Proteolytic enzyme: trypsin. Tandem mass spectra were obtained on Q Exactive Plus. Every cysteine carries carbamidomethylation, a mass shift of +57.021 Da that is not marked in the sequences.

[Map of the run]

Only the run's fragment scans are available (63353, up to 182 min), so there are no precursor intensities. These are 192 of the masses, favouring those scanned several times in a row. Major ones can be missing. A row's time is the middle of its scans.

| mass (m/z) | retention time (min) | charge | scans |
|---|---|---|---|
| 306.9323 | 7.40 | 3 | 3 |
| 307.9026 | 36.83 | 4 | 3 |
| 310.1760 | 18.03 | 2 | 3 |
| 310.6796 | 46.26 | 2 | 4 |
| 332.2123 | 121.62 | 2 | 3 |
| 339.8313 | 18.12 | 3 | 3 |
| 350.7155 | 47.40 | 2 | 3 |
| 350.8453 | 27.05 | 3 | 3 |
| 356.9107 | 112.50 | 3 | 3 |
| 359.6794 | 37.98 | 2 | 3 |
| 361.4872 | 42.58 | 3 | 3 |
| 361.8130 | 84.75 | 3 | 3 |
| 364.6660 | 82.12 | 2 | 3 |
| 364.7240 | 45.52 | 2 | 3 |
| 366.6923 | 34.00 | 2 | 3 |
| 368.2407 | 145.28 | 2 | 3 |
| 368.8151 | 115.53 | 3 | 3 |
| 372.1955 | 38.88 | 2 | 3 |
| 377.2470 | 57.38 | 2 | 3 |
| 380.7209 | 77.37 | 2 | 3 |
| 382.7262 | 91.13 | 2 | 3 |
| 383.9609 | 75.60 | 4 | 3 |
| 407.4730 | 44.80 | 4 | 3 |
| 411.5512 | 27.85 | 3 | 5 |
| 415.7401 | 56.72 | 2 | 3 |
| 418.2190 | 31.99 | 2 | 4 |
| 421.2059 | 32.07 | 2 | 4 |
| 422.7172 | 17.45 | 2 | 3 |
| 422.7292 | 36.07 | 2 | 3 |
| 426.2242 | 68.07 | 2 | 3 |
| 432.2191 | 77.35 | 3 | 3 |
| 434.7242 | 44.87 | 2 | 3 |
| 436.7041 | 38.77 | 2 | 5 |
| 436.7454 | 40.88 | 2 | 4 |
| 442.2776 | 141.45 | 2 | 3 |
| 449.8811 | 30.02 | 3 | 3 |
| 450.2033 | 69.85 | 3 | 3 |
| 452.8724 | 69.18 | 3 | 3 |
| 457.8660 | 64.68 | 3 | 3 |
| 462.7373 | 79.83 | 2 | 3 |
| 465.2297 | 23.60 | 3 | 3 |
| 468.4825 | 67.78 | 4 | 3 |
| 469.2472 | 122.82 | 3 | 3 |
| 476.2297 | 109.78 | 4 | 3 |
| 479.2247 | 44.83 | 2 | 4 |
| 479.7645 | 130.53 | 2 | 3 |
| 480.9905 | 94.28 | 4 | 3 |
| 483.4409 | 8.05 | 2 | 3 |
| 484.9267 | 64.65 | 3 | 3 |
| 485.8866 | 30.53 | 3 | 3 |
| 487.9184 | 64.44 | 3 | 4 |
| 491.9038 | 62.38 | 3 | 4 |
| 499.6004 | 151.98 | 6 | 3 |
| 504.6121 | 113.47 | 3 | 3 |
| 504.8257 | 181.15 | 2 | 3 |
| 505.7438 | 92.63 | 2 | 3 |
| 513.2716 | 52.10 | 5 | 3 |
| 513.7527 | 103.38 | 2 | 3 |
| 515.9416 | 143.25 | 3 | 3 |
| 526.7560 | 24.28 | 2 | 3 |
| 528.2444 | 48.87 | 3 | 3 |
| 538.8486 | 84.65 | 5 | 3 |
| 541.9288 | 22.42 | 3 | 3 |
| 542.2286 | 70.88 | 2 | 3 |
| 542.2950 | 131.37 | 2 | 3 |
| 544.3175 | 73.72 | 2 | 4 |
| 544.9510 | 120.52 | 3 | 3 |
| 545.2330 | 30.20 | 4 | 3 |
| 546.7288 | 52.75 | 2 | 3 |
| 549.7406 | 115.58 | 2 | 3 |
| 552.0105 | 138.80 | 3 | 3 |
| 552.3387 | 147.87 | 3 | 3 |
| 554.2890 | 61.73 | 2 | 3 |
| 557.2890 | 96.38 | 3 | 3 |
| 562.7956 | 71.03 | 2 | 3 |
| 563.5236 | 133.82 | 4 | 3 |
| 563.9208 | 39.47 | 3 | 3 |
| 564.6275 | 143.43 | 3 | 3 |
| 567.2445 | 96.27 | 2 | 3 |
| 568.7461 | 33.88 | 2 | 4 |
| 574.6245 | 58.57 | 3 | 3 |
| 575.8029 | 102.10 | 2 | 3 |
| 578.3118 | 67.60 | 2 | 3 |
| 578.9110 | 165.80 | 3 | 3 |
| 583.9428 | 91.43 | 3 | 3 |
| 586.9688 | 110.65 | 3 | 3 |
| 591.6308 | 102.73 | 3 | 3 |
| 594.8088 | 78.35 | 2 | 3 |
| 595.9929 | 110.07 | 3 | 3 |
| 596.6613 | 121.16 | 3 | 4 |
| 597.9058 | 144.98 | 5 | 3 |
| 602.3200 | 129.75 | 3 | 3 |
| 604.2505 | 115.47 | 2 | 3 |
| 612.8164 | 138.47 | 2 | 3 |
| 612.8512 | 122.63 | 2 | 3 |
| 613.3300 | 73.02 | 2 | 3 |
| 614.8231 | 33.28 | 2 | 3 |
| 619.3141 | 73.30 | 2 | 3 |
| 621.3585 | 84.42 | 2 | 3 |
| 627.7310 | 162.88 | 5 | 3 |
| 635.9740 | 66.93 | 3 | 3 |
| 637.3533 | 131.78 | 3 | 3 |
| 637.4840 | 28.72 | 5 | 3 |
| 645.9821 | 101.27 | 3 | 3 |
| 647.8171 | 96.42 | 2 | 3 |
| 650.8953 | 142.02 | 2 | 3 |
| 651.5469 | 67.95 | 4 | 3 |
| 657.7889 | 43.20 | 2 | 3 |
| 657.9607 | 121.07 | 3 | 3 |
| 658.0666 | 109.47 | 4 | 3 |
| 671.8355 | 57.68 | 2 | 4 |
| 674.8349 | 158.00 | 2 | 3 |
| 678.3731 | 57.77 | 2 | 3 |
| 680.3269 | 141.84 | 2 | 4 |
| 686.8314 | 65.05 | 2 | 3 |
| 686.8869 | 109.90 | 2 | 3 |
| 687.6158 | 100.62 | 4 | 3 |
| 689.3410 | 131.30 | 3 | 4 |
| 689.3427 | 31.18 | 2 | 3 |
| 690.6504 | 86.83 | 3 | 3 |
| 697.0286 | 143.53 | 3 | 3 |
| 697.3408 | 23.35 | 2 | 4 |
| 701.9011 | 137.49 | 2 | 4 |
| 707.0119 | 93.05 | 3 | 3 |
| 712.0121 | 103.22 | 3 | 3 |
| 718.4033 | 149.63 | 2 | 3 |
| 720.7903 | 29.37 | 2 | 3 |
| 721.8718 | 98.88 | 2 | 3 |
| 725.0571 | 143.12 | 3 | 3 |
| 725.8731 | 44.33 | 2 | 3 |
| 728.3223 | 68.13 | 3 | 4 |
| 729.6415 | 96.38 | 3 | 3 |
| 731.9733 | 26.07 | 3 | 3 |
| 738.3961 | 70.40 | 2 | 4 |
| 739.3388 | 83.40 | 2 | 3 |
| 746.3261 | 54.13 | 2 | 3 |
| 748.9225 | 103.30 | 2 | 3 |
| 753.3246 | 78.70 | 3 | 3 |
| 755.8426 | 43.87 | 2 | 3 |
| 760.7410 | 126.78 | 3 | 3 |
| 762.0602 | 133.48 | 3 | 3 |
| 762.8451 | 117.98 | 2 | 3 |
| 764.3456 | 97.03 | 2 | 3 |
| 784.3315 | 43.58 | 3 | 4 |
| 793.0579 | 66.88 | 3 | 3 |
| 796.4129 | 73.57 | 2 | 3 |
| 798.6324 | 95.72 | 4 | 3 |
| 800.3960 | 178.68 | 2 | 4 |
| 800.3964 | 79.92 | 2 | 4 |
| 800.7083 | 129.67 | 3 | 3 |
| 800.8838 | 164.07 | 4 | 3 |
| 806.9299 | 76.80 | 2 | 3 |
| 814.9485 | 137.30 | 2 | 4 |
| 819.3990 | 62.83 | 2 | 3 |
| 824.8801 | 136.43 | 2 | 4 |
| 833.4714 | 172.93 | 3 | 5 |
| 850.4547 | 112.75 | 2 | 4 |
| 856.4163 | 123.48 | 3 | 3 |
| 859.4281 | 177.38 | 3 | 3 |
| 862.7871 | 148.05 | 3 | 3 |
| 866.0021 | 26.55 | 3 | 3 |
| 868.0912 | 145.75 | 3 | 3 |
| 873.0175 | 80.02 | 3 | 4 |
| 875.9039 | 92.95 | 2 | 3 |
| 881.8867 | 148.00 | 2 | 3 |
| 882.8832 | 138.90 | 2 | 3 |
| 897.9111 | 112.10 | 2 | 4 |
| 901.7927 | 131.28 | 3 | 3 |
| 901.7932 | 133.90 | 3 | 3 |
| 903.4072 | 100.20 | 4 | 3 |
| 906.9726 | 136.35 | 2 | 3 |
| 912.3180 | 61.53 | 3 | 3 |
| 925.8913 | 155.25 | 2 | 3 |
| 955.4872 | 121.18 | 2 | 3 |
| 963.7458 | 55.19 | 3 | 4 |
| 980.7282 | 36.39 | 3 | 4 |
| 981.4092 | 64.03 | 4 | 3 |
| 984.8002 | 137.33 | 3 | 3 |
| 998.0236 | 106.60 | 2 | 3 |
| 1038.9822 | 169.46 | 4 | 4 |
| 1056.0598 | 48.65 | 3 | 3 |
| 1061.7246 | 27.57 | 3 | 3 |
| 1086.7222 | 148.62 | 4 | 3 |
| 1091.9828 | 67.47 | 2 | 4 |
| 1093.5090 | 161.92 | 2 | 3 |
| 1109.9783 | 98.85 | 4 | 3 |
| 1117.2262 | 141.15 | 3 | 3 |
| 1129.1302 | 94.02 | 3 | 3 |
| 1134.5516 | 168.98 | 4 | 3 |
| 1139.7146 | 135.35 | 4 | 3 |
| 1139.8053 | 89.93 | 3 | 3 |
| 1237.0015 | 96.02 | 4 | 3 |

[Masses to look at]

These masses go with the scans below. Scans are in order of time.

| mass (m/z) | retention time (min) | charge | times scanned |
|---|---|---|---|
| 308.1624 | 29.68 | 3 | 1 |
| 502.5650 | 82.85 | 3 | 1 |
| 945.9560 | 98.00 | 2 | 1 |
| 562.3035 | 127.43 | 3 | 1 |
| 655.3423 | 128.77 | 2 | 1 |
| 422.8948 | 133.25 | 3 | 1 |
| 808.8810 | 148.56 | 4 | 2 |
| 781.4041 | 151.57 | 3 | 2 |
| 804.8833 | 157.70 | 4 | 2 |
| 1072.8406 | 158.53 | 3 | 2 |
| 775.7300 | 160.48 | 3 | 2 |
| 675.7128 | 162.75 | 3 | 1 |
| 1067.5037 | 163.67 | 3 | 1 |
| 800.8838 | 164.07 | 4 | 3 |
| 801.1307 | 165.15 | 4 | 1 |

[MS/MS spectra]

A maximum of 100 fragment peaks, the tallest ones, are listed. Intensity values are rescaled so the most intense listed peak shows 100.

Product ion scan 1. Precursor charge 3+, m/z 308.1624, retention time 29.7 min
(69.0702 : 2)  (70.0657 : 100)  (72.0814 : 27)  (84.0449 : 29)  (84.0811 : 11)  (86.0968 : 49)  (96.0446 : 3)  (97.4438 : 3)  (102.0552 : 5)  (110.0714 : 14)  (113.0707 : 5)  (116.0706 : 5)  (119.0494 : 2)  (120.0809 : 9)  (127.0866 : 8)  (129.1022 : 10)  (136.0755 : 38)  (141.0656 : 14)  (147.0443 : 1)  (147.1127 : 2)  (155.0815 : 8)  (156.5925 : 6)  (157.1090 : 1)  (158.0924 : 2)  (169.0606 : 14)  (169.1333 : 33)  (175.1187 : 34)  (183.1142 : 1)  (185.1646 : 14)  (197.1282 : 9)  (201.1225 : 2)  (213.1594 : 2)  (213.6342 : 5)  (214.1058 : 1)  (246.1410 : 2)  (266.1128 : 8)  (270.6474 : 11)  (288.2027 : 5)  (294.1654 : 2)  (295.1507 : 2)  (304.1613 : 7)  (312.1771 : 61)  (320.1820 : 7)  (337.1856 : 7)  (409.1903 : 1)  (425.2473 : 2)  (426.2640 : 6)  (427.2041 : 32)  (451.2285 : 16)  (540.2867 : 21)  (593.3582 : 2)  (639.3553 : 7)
Candidate: EGPVLDHR (0.99)
Ion assignments: imm. P 70.0657, imm. V 72.0814, imm. E-H2O 84.0449, imm. L/I 86.0968, a1 102.0552, imm. H 110.0714, int. GP-CO 127.0866, int. GP 155.0815, y2^2 156.5925, y1-H2O 157.1090, y1-NH3 158.0924, b2-H2O 169.0606, int. PV-CO 169.1333, y1 175.1187, int. VL-CO 185.1646, int. PV 197.1282, int. VL 213.1594, y3^2 214.1058, y6^3 246.1410, b3-H2O 266.1128, y4^2 270.6474, y2-H2O 294.1654, y2-NH3 295.1507, y2 312.1771, y5^2 320.1820, y3-H2O 409.1903, y3 427.2041, y4 540.2867, y5 639.3553

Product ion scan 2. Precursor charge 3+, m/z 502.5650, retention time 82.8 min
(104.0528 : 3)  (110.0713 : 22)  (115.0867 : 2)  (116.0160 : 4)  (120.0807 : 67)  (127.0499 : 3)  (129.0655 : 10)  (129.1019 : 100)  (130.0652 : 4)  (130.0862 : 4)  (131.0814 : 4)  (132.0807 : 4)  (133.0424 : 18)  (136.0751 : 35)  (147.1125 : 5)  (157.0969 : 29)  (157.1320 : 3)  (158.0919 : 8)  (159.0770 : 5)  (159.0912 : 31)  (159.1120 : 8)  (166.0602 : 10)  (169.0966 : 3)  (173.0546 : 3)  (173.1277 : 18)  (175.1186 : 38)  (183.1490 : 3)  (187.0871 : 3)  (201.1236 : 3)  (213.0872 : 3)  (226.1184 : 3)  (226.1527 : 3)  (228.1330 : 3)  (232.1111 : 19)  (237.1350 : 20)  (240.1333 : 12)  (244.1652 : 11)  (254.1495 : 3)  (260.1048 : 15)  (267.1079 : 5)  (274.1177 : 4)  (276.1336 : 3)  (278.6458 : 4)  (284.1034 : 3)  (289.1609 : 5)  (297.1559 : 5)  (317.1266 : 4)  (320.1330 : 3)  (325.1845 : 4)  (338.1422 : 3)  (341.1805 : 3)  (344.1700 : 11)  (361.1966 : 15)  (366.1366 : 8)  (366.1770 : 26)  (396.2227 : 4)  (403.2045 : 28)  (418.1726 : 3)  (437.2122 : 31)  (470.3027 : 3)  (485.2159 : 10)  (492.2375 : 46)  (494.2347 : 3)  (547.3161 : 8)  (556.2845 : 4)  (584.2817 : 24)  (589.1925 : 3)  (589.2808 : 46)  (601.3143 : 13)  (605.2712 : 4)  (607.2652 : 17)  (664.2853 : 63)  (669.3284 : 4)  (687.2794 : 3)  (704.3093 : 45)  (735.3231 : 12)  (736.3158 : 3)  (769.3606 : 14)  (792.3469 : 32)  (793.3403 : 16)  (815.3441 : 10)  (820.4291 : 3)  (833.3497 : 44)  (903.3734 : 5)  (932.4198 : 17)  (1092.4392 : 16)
Candidate: GVASVCVEDWNNR (0.99)
Ion assignments: a2 129.1019, imm. C(cam) 133.0424, b2 157.0969, y1-NH3 158.0919, imm. W 159.0912, y1 175.1186, b3 228.1330, y2 289.1609, b4-H2O 297.1559, b5-H2O 396.2227, y3 403.2045, int. ASVC 418.1726, y4 589.2808, y5-NH3 687.2794, y5 704.3093, y6-H2O 815.3441, y6 833.3497, y7 932.4198, y8 1092.4392

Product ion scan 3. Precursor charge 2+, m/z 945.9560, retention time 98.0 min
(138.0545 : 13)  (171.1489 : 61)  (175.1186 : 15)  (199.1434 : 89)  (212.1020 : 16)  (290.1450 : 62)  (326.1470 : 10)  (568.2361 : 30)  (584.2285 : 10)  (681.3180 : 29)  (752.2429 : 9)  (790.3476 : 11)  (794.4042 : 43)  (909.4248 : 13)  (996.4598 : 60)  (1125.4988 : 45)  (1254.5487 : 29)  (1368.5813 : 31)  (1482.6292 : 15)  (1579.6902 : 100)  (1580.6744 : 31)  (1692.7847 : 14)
Candidate: VVLPNNEESDIIYDDR (0.99)
Ion assignments: a2 171.1489, y1 175.1186, b2 199.1434, int. PN 212.1020, y2 290.1450, int. PNN 326.1470, y4 568.2361, int. PNNEE 584.2285, y5 681.3180, y13^2 790.3476, y6 794.4042, y7 909.4248, y8 996.4598, y9 1125.4988, y10 1254.5487, y11 1368.5813, y12 1482.6292, y13 1579.6902, y14 1692.7847

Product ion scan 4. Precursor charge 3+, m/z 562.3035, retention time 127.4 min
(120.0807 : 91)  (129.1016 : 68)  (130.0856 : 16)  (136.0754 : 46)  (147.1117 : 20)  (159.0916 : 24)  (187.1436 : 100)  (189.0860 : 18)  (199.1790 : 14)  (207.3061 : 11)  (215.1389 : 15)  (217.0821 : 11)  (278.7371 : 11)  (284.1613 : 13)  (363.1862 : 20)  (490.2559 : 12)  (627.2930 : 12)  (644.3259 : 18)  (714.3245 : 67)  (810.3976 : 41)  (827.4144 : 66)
Candidate: TIESVNVIISTYTDK with an M+2 precursor (0.99)
Ion assignments: y1-H2O 129.1016, y1-NH3 130.0856, imm. Y 136.0754, y1 147.1117, a2 187.1436, int. ST 189.0860, b2 215.1389, int. ES 217.0821, y3 363.1862, y13^3 490.2559, y5 627.2930, b6 644.3259, y6 714.3245, y7-NH3 810.3976, y7 827.4144

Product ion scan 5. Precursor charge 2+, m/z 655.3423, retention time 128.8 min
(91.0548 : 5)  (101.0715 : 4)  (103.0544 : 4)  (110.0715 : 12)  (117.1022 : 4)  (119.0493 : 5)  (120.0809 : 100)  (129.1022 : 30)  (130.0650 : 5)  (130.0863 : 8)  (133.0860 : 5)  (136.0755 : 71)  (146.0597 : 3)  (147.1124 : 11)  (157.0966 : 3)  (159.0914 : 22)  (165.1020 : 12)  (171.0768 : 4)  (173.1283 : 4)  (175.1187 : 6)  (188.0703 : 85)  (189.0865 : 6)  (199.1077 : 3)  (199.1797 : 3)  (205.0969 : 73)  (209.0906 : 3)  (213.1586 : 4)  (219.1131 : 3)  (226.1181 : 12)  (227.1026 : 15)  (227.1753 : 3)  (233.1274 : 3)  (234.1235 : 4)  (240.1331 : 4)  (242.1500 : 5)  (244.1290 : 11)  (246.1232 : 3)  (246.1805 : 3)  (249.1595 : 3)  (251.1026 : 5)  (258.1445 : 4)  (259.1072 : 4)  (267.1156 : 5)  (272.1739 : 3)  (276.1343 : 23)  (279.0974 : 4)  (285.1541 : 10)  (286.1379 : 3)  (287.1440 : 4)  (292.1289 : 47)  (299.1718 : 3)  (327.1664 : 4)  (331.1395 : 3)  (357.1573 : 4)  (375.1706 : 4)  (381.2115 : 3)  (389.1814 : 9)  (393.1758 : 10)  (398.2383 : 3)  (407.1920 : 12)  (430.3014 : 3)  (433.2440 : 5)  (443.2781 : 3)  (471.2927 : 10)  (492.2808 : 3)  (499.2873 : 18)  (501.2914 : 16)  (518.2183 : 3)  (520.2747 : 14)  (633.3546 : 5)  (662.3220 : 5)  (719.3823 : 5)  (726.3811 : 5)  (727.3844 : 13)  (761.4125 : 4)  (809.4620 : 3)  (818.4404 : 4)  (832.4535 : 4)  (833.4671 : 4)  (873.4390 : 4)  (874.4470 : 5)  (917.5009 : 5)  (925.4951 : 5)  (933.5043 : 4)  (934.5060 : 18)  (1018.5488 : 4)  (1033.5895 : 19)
Candidate: DKYILQGVTSW (0.99)
Ion assignments: imm. Q 101.0715, imm. Y 136.0755, imm. W 159.0914, y1 205.0969, b2-H2O 226.1181, b2-NH3 227.1026, int. GVT-H2O 240.1331, b2 244.1290, int. GVT 258.1445, int. QGV 285.1541, y2 292.1289, int. LQG 299.1718, y3-H2O 375.1706, b6^2 381.2115, b3-H2O 389.1814, y3 393.1758, int. LQGV 398.2383, b3 407.1920, a4 492.2808, b4 520.2747, b5 633.3546, b6 761.4125, b7 818.4404, b8 917.5009, b9 1018.5488

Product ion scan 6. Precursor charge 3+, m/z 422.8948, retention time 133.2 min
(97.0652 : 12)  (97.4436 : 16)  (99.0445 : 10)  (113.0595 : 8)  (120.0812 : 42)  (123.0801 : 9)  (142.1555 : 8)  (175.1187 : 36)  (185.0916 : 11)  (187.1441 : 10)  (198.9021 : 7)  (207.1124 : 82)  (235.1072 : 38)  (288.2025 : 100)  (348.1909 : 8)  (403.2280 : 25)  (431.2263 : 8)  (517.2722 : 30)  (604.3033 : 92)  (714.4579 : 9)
Candidate: SFITTLSNDLR (0.99)
Ion assignments: imm. F 120.0812, y1 175.1187, a2 207.1124, b2 235.1072, y2 288.2025, b3 348.1909, y3 403.2280, b4-H2O 431.2263, y4 517.2722, y5 604.3033

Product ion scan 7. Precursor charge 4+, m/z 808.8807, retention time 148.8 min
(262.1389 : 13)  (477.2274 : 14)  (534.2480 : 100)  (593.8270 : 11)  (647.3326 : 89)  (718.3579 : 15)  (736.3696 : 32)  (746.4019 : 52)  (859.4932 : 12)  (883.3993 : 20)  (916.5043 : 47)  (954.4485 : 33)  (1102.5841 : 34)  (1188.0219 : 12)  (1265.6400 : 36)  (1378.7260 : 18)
Candidate: NVAHNSLM(+15.99)AM(+15.99)AEETGEHLYWGLVLGSQDK (0.90)
Ion assignments: y2 262.1389, y4 477.2274, y5 534.2480, y6 647.3326, b7-H2O 718.3579, b7 736.3696, y7 746.4019, y8 859.4932, b8 883.3993, y9 916.5043, b9 954.4485, y10 1102.5841, y11 1265.6400, y12 1378.7260

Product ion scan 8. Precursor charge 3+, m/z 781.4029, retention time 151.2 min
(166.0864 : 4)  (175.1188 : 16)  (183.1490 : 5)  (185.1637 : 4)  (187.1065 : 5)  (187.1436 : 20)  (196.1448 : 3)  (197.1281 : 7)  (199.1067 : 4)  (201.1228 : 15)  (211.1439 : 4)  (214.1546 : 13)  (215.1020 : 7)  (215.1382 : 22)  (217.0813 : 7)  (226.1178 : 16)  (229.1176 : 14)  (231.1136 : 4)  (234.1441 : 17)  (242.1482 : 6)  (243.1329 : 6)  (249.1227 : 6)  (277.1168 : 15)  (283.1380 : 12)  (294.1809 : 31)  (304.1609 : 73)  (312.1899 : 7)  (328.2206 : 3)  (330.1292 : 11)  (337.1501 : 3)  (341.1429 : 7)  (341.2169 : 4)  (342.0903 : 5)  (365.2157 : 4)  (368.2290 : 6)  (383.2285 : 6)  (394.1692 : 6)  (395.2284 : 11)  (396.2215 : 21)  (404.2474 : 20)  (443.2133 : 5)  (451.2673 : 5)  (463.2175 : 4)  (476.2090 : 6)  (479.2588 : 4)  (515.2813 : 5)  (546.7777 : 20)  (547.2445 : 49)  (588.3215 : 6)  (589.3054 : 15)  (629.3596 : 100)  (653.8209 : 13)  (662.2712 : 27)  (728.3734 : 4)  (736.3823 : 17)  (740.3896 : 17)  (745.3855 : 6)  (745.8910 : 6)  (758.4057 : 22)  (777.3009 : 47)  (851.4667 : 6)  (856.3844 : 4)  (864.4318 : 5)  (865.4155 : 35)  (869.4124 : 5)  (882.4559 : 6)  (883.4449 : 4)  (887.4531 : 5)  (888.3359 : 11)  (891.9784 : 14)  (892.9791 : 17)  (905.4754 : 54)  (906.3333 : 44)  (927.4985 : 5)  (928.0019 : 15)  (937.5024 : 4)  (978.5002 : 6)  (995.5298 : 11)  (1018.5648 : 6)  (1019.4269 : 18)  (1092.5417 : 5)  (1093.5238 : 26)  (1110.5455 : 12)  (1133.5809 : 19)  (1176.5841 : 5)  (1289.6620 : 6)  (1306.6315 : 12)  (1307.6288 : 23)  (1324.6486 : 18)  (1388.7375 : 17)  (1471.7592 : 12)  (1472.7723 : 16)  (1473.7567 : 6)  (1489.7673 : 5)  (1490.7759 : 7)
Candidate: QLVQHFEIDVDIFEPQGISK (0.99)
Ion assignments: int. DV-CO 187.1065, int. IS 201.1228, a2 214.1546, int. DV 215.1020, int. PQ 226.1178, int. ID 229.1176, y2 234.1441, b2 242.1482, int. EI 243.1329, int. FE-CO 249.1227, int. FE 277.1168, int. PQG 283.1380, int. DVD 330.1292, b3 341.2169, int. PQGI 396.2215, y4 404.2474, int. IDVD 443.2133, b4-H2O 451.2673, y5-NH3 515.2813, b9-H2O^2 546.7777, b5-H2O 588.3215, b5-NH3 589.3054, y6 629.3596, b11-H2O^2 653.8209, b6-NH3 736.3823, y7-H2O 740.3896, y7 758.4057, b7-H2O 864.4318, b7-NH3 865.4155, b7 882.4559, y8-H2O 887.4531, y8 905.4754, b8-NH3 978.5002, b8 995.5298, y9 1018.5648, b9-H2O 1092.5417, b9-NH3 1093.5238, b9 1110.5455, y10 1133.5809, b11-H2O 1306.6315, b11-NH3 1307.6288, b11 1324.6486
Further peaks fit a co-eluting peptide: TILQMSLDHHIVTPLTAMVIENDAGDER [z=4] - y1 175.1188, b2 215.1382, y2 304.1609, b3 328.2206, y4 476.2090, y5 547.2445, y6 662.2712, b10 1176.5841, b11 1289.6620, b12 1388.7375

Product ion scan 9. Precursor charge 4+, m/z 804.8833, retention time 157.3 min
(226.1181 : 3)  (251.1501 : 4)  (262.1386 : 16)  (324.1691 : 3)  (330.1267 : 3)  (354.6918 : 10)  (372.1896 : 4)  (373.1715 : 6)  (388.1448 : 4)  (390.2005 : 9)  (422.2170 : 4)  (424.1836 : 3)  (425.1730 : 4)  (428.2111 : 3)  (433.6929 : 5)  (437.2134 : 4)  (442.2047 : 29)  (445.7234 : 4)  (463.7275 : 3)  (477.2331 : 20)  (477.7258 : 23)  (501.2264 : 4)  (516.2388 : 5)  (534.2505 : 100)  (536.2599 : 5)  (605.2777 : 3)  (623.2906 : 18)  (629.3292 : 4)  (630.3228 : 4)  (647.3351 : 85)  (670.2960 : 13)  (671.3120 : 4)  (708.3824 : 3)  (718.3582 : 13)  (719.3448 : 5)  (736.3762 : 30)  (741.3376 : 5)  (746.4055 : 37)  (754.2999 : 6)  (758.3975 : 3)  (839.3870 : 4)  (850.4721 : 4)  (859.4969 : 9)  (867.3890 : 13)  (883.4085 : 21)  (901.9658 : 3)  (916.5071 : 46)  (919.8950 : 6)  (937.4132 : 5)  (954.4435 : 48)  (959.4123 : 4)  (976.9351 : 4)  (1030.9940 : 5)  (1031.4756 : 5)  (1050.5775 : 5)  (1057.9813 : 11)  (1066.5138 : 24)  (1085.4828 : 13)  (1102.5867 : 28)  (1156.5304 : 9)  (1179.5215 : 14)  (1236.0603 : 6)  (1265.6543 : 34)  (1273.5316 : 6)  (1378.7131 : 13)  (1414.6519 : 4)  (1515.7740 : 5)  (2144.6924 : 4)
Relative to scan 7, this peptide measures about 15.99 Da lighter. Shared peaks include that scan's y5, y6, y7, y8, y9, y10, y11 and y12.
Candidate: NVAHNSLM(+15.99)AMAEETGEHLYWGLVLGSQDK (0.99)
Ion assignments: int. HL 251.1501, y2 262.1386, y6^2 324.1691, int. AEE 330.1267, y3-H2O 372.1896, y3-NH3 373.1715, int. GSQD 388.1448, y3 390.2005, b4 422.2170, b8-NH3^2 433.6929, int. GEHL 437.2134, b8^2 442.2047, y4 477.2331, b9^2 477.7258, y5-H2O 516.2388, y5 534.2505, b5 536.2599, b6-H2O 605.2777, b6 623.2906, y6-H2O 629.3292, y6 647.3351, a7 708.3824, b7-H2O 718.3582, b7-NH3 719.3448, b7 736.3762, y7 746.4055, y13^2 758.3975, y8 859.4969, b8 883.4085, y16^2 901.9658, y9 916.5071, b17^2 919.8950, b9-NH3 937.4132, b9 954.4435, y18^2 1030.9940, b19^2 1057.9813, y19^2 1066.5138, b10 1085.4828, y10 1102.5867, b11 1156.5304, b21^2 1179.5215, b22^2 1236.0603, y11 1265.6543, y12 1378.7131, y13 1515.7740

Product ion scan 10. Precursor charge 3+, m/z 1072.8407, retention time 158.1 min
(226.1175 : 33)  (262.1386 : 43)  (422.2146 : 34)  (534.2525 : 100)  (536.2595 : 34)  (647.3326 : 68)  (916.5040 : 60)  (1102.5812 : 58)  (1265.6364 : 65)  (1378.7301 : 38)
Candidate: NVAHNSLM(+15.99)AMAEETGEHLYWGLVLGSQDK (0.45); NVAHNSLMAM(+15.99)AEETGEHLYWGLVLGSQDK (0.40)
The doubt is over which residue is modified.
Ion assignments (first sequence): y2 262.1386, b4 422.2146, y5 534.2525, b5 536.2595, y6 647.3326, y9 916.5040, y10 1102.5812, y11 1265.6364, y12 1378.7301

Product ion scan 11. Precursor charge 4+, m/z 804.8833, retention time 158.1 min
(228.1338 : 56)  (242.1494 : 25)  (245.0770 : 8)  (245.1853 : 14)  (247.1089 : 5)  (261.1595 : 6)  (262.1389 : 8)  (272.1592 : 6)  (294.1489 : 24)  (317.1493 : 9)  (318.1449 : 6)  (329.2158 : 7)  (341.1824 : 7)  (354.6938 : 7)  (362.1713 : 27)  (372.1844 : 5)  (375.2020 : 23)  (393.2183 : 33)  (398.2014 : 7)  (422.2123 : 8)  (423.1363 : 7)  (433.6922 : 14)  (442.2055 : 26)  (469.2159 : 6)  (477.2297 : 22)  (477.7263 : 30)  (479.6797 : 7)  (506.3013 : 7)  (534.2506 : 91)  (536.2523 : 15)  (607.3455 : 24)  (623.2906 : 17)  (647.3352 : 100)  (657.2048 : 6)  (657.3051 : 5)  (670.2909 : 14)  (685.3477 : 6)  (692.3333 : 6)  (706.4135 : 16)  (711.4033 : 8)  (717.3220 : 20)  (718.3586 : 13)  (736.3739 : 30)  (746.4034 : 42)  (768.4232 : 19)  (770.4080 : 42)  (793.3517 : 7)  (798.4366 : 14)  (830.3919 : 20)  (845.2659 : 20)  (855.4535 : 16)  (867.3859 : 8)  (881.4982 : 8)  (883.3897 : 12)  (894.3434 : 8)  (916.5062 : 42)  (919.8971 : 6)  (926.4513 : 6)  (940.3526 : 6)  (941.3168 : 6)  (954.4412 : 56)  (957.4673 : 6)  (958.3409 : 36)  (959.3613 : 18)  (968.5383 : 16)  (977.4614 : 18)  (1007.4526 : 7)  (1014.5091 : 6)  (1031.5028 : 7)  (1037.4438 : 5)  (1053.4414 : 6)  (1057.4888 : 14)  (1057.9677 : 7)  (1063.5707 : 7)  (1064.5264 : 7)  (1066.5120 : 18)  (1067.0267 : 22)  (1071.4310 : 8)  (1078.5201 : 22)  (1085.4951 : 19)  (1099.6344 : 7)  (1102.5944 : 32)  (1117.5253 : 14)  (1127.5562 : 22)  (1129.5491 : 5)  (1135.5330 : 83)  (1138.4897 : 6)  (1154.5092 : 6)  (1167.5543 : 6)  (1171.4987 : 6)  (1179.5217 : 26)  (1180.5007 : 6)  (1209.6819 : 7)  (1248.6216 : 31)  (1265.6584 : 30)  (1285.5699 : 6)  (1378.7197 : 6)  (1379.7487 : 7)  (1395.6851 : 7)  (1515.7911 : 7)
The same precursor as scan 9. The peaks in common include that scan's y6, y7, y9, y10, y11, y12, y13 and y19^2.
Candidate: NVAHNSLM(+15.99)AMAEETGEHLYWGLVLGSQDK (0.99)
Ion assignments: y2 262.1389, y3-H2O 372.1844, b4 422.2123, b8-NH3^2 433.6922, b8^2 442.2055, b9-NH3^2 469.2159, y4 477.2297, b9^2 477.7263, y5 534.2506, b5 536.2523, b6 623.2906, y6 647.3352, b7-H2O 718.3586, b7 736.3739, y7 746.4034, y9 916.5062, b17^2 919.8971, a9 926.4513, b9 954.4412, y17-H2O^2 957.4673, a10 1057.4888, b19^2 1057.9677, y19^2 1066.5120, b10 1085.4951, y10 1102.5944, y21^2 1167.5543, b21^2 1179.5217, y11-NH3 1248.6216, y11 1265.6584, b12 1285.5699, y12 1378.7197, y13 1515.7911
Further peaks fit a co-eluting peptide: DVFLGTFLYEYSR [z=2] - b3 362.1713, y5 717.3220, y8 1078.5201, y9 1135.5330, y11 1395.6851

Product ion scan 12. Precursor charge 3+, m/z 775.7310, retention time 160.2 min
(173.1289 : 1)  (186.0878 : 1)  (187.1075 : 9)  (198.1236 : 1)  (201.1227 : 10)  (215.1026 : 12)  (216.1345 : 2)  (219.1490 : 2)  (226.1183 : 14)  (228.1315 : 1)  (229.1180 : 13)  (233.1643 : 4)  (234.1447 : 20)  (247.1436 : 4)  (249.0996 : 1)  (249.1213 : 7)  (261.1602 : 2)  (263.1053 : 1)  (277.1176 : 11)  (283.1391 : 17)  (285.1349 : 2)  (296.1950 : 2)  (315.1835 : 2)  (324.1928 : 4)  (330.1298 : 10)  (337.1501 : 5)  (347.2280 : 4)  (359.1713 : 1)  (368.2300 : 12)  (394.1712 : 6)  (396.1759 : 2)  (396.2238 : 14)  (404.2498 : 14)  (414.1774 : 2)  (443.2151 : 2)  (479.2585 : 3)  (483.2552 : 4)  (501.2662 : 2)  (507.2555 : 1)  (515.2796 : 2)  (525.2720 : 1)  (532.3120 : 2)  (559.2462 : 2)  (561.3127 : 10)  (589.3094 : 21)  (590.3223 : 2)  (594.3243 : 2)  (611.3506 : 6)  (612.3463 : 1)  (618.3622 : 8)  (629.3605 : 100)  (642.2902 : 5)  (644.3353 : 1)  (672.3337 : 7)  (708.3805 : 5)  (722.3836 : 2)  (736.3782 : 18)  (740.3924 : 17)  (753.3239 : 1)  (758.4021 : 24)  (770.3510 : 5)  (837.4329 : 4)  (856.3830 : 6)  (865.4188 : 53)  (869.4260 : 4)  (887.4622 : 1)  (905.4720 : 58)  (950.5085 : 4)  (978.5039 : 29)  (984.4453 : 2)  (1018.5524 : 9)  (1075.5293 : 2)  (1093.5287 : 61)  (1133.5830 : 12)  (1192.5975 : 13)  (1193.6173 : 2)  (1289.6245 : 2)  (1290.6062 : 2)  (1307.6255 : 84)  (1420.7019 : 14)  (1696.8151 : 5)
Relative to scan 8, the neutral mass is about 17.02 Da lighter. Recurring here: scan 8's y2, y4, y6, y7, y8, y9 and y10. Shifted by that mass: scan 8's b3 to 324.1928, b8 to 978.5039, b9 to 1093.5287, b11 to 1307.6255.
Candidate: (-17.03)-QLVQHFEIDVDIFEPQGISK (0.99)
Ion assignments: int. IS-CO 173.1289, int. QG 186.0878, int. DV-CO 187.1075, int. PQ-CO 198.1236, int. IS 201.1227, int. DV 215.1026, y2-H2O 216.1345, int. PQ 226.1183, int. ID 229.1180, int. IF-CO 233.1643, y2 234.1447, int. FE-CO 249.1213, int. IF 261.1602, int. FE 277.1176, int. PQG 283.1391, int. HF 285.1349, a3 296.1950, y6^2 315.1835, b3 324.1928, int. DVD 330.1298, y3 347.2280, int. PQGI 396.2238, y4 404.2498, int. HFE 414.1774, int. IDVD 443.2151, int. PQGIS 483.2552, y9-NH3^2 501.2662, y5-NH3 515.2796, y5 532.3120, a5 561.3127, b5 589.3094, y6-H2O 611.3506, y6 629.3605, a6 708.3805, b6 736.3782, y7-H2O 740.3924, y7 758.4021, b7 865.4188, y8-H2O 887.4622, y8 905.4720, a8 950.5085, b8 978.5039, y9 1018.5524, b9 1093.5287, y10 1133.5830, b10 1192.5975, b11-H2O 1289.6245, b11-NH3 1290.6062, b11 1307.6255, b12 1420.7019, b14 1696.8151

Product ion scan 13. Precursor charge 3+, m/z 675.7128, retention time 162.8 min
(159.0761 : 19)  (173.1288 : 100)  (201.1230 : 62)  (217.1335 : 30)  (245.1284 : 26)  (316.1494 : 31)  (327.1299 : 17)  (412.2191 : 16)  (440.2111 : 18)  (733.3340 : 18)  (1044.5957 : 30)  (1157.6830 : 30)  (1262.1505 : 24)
Candidate: SLDIPDNIINIISDNLKK (0.60); something else (0.40)
Ion assignments: a2 173.1288, b2 201.1230, b3 316.1494, int. PDN 327.1299, int. IPDN 440.2111, y9 1044.5957, y10 1157.6830

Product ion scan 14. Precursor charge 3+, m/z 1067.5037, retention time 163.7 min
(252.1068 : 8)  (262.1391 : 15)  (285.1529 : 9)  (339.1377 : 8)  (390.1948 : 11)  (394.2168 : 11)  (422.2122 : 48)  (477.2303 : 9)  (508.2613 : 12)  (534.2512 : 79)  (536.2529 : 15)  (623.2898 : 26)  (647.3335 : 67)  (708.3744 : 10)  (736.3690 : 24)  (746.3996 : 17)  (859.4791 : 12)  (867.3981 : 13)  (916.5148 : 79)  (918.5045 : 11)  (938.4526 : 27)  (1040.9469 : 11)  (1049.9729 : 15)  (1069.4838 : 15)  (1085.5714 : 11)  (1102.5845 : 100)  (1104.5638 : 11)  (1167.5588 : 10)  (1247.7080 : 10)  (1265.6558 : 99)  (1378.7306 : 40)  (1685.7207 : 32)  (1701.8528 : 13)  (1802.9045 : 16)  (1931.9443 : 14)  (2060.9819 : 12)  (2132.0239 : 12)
Relative to scan 9, the neutral mass is about 16.01 Da lighter. Shared peaks include that scan's y5, y6, y7, y8, y9, y10, y11 and y12. Shifted by that mass, divided by the ion's charge: scan 9's b8 to 867.3981, b10 to 1069.4838, b19^2 to 1049.9729.
Candidate: NVAHNSLMAMAEETGEHLYWGLVLGSQDK (0.90)
Ion assignments: int. HN 252.1068, y2 262.1391, b3 285.1529, int. HNS 339.1377, y3 390.1948, a4 394.2168, b4 422.2122, y4 477.2303, a5 508.2613, y5 534.2512, b5 536.2529, b6 623.2898, y6 647.3335, a7 708.3744, b7 736.3690, y7 746.3996, y8 859.4791, b8 867.3981, y9 916.5148, b9 938.4526, b19-H2O^2 1040.9469, b19^2 1049.9729, b10 1069.4838, y10-NH3 1085.5714, y10 1102.5845, y21^2 1167.5588, y11 1265.6558, y12 1378.7306, b16 1685.7207, y15 1701.8528, y16 1802.9045, y17 1931.9443, y18 2060.9819, y19 2132.0239

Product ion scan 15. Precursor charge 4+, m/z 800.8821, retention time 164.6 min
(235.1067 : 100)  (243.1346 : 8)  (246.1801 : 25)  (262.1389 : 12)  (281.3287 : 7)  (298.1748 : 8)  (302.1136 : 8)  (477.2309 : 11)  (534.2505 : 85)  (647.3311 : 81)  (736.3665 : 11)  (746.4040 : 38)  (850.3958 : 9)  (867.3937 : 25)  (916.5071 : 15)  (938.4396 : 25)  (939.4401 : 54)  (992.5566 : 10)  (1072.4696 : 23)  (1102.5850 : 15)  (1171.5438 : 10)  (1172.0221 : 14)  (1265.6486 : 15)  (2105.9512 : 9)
Same neutral mass as scan 14, at another charge. The peaks in common include that scan's y2, y4, y5, y6, y7, y9, y10 and y11.
Candidate: NVAHNSLMAMAEETGEHLYWGLVLGSQDK (0.90)
Ion assignments: y2 262.1389, y4 477.2309, y5 534.2505, y6 647.3311, b7 736.3665, y7 746.4040, y9 916.5071, b9 938.4396, y10 1102.5850, y11 1265.6486

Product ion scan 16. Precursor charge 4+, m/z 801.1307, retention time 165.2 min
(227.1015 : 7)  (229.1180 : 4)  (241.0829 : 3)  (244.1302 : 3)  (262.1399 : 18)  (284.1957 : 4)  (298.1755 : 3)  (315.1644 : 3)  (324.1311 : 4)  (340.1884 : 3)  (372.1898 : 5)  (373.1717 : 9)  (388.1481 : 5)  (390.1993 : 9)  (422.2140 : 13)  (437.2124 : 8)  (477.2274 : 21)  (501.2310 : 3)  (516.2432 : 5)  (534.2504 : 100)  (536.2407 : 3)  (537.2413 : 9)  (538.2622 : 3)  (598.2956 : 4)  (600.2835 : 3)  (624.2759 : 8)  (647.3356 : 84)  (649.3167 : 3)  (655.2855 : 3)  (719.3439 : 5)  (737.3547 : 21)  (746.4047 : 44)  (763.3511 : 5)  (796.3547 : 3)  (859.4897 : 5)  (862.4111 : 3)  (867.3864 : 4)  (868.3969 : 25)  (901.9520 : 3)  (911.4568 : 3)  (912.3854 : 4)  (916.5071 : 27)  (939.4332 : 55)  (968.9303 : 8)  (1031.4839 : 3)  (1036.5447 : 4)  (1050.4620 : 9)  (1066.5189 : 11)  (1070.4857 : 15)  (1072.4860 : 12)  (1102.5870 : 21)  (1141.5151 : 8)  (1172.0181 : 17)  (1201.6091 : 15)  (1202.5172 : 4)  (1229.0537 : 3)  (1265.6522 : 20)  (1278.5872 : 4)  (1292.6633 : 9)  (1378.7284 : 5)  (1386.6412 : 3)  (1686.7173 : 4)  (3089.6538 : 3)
Relative to scan 15, the neutral mass is about 0.99 Da heavier. Recurring here: that scan's y2, y4, y5, y6, y7, y9, y10 and y11. Shifted by that mass: that scan's b7 to 737.3547, b9 to 939.4332.
Candidate: NVAHN(+0.98)SLMAMAEETGEHLYWGLVLGSQDK (0.70); N(+0.98)VAHNSLMAMAEETGEHLYWGLVLGSQDK (0.30)
The doubt is over which residue is modified.
Ion assignments (first sequence): y2-H2O 244.1302, y2 262.1399, y6-H2O^2 315.1644, int. AHN(+0.98) 324.1311, y3-H2O 372.1898, y3-NH3 373.1717, int. GSQD 388.1481, y3 390.1993, b4 422.2140, int. GEHL 437.2124, y4 477.2274, y5-H2O 516.2432, y5 534.2504, b5 537.2413, b6 624.2759, y6 647.3356, b7-H2O 719.3439, b7 737.3547, y7 746.4047, y8 859.4897, b8 868.3969, y16^2 901.9520, b17^2 912.3854, y9 916.5071, b9 939.4332, b18^2 968.9303, b19^2 1050.4620, y19^2 1066.5189, b10 1070.4857, y10 1102.5870, b11 1141.5151, b21^2 1172.0181, y11 1265.6522, y12 1378.7284, b16 1686.7173

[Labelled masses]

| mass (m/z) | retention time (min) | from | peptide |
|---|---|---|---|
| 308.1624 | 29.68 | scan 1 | EGPVLDHR |
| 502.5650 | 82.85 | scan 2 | GVASVCVEDWNNR |
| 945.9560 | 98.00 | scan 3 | VVLPNNEESDIIYDDR |
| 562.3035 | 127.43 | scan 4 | TIESVNVIISTYTDK with an M+2 precursor |
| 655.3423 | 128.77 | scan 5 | DKYILQGVTSW |
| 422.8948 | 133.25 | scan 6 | SFITTLSNDLR |
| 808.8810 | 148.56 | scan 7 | NVAHNSLM(+15.99)AM(+15.99)AEETGEHLYWGLVLGSQDK |
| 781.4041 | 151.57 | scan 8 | QLVQHFEIDVDIFEPQGISK |
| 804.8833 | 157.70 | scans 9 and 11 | NVAHNSLM(+15.99)AMAEETGEHLYWGLVLGSQDK |
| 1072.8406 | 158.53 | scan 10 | NVAHNSLM(+15.99)AMAEETGEHLYWGLVLGSQDK (site uncertain) |
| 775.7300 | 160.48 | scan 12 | (-17.03)-QLVQHFEIDVDIFEPQGISK |
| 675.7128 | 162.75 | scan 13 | SLDIPDNIINIISDNLKK (uncertain) |
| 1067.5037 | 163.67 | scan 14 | NVAHNSLMAMAEETGEHLYWGLVLGSQDK |
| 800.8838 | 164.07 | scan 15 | NVAHNSLMAMAEETGEHLYWGLVLGSQDK |
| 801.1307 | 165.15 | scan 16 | NVAHN(+0.98)SLMAMAEETGEHLYWGLVLGSQDK (site uncertain) |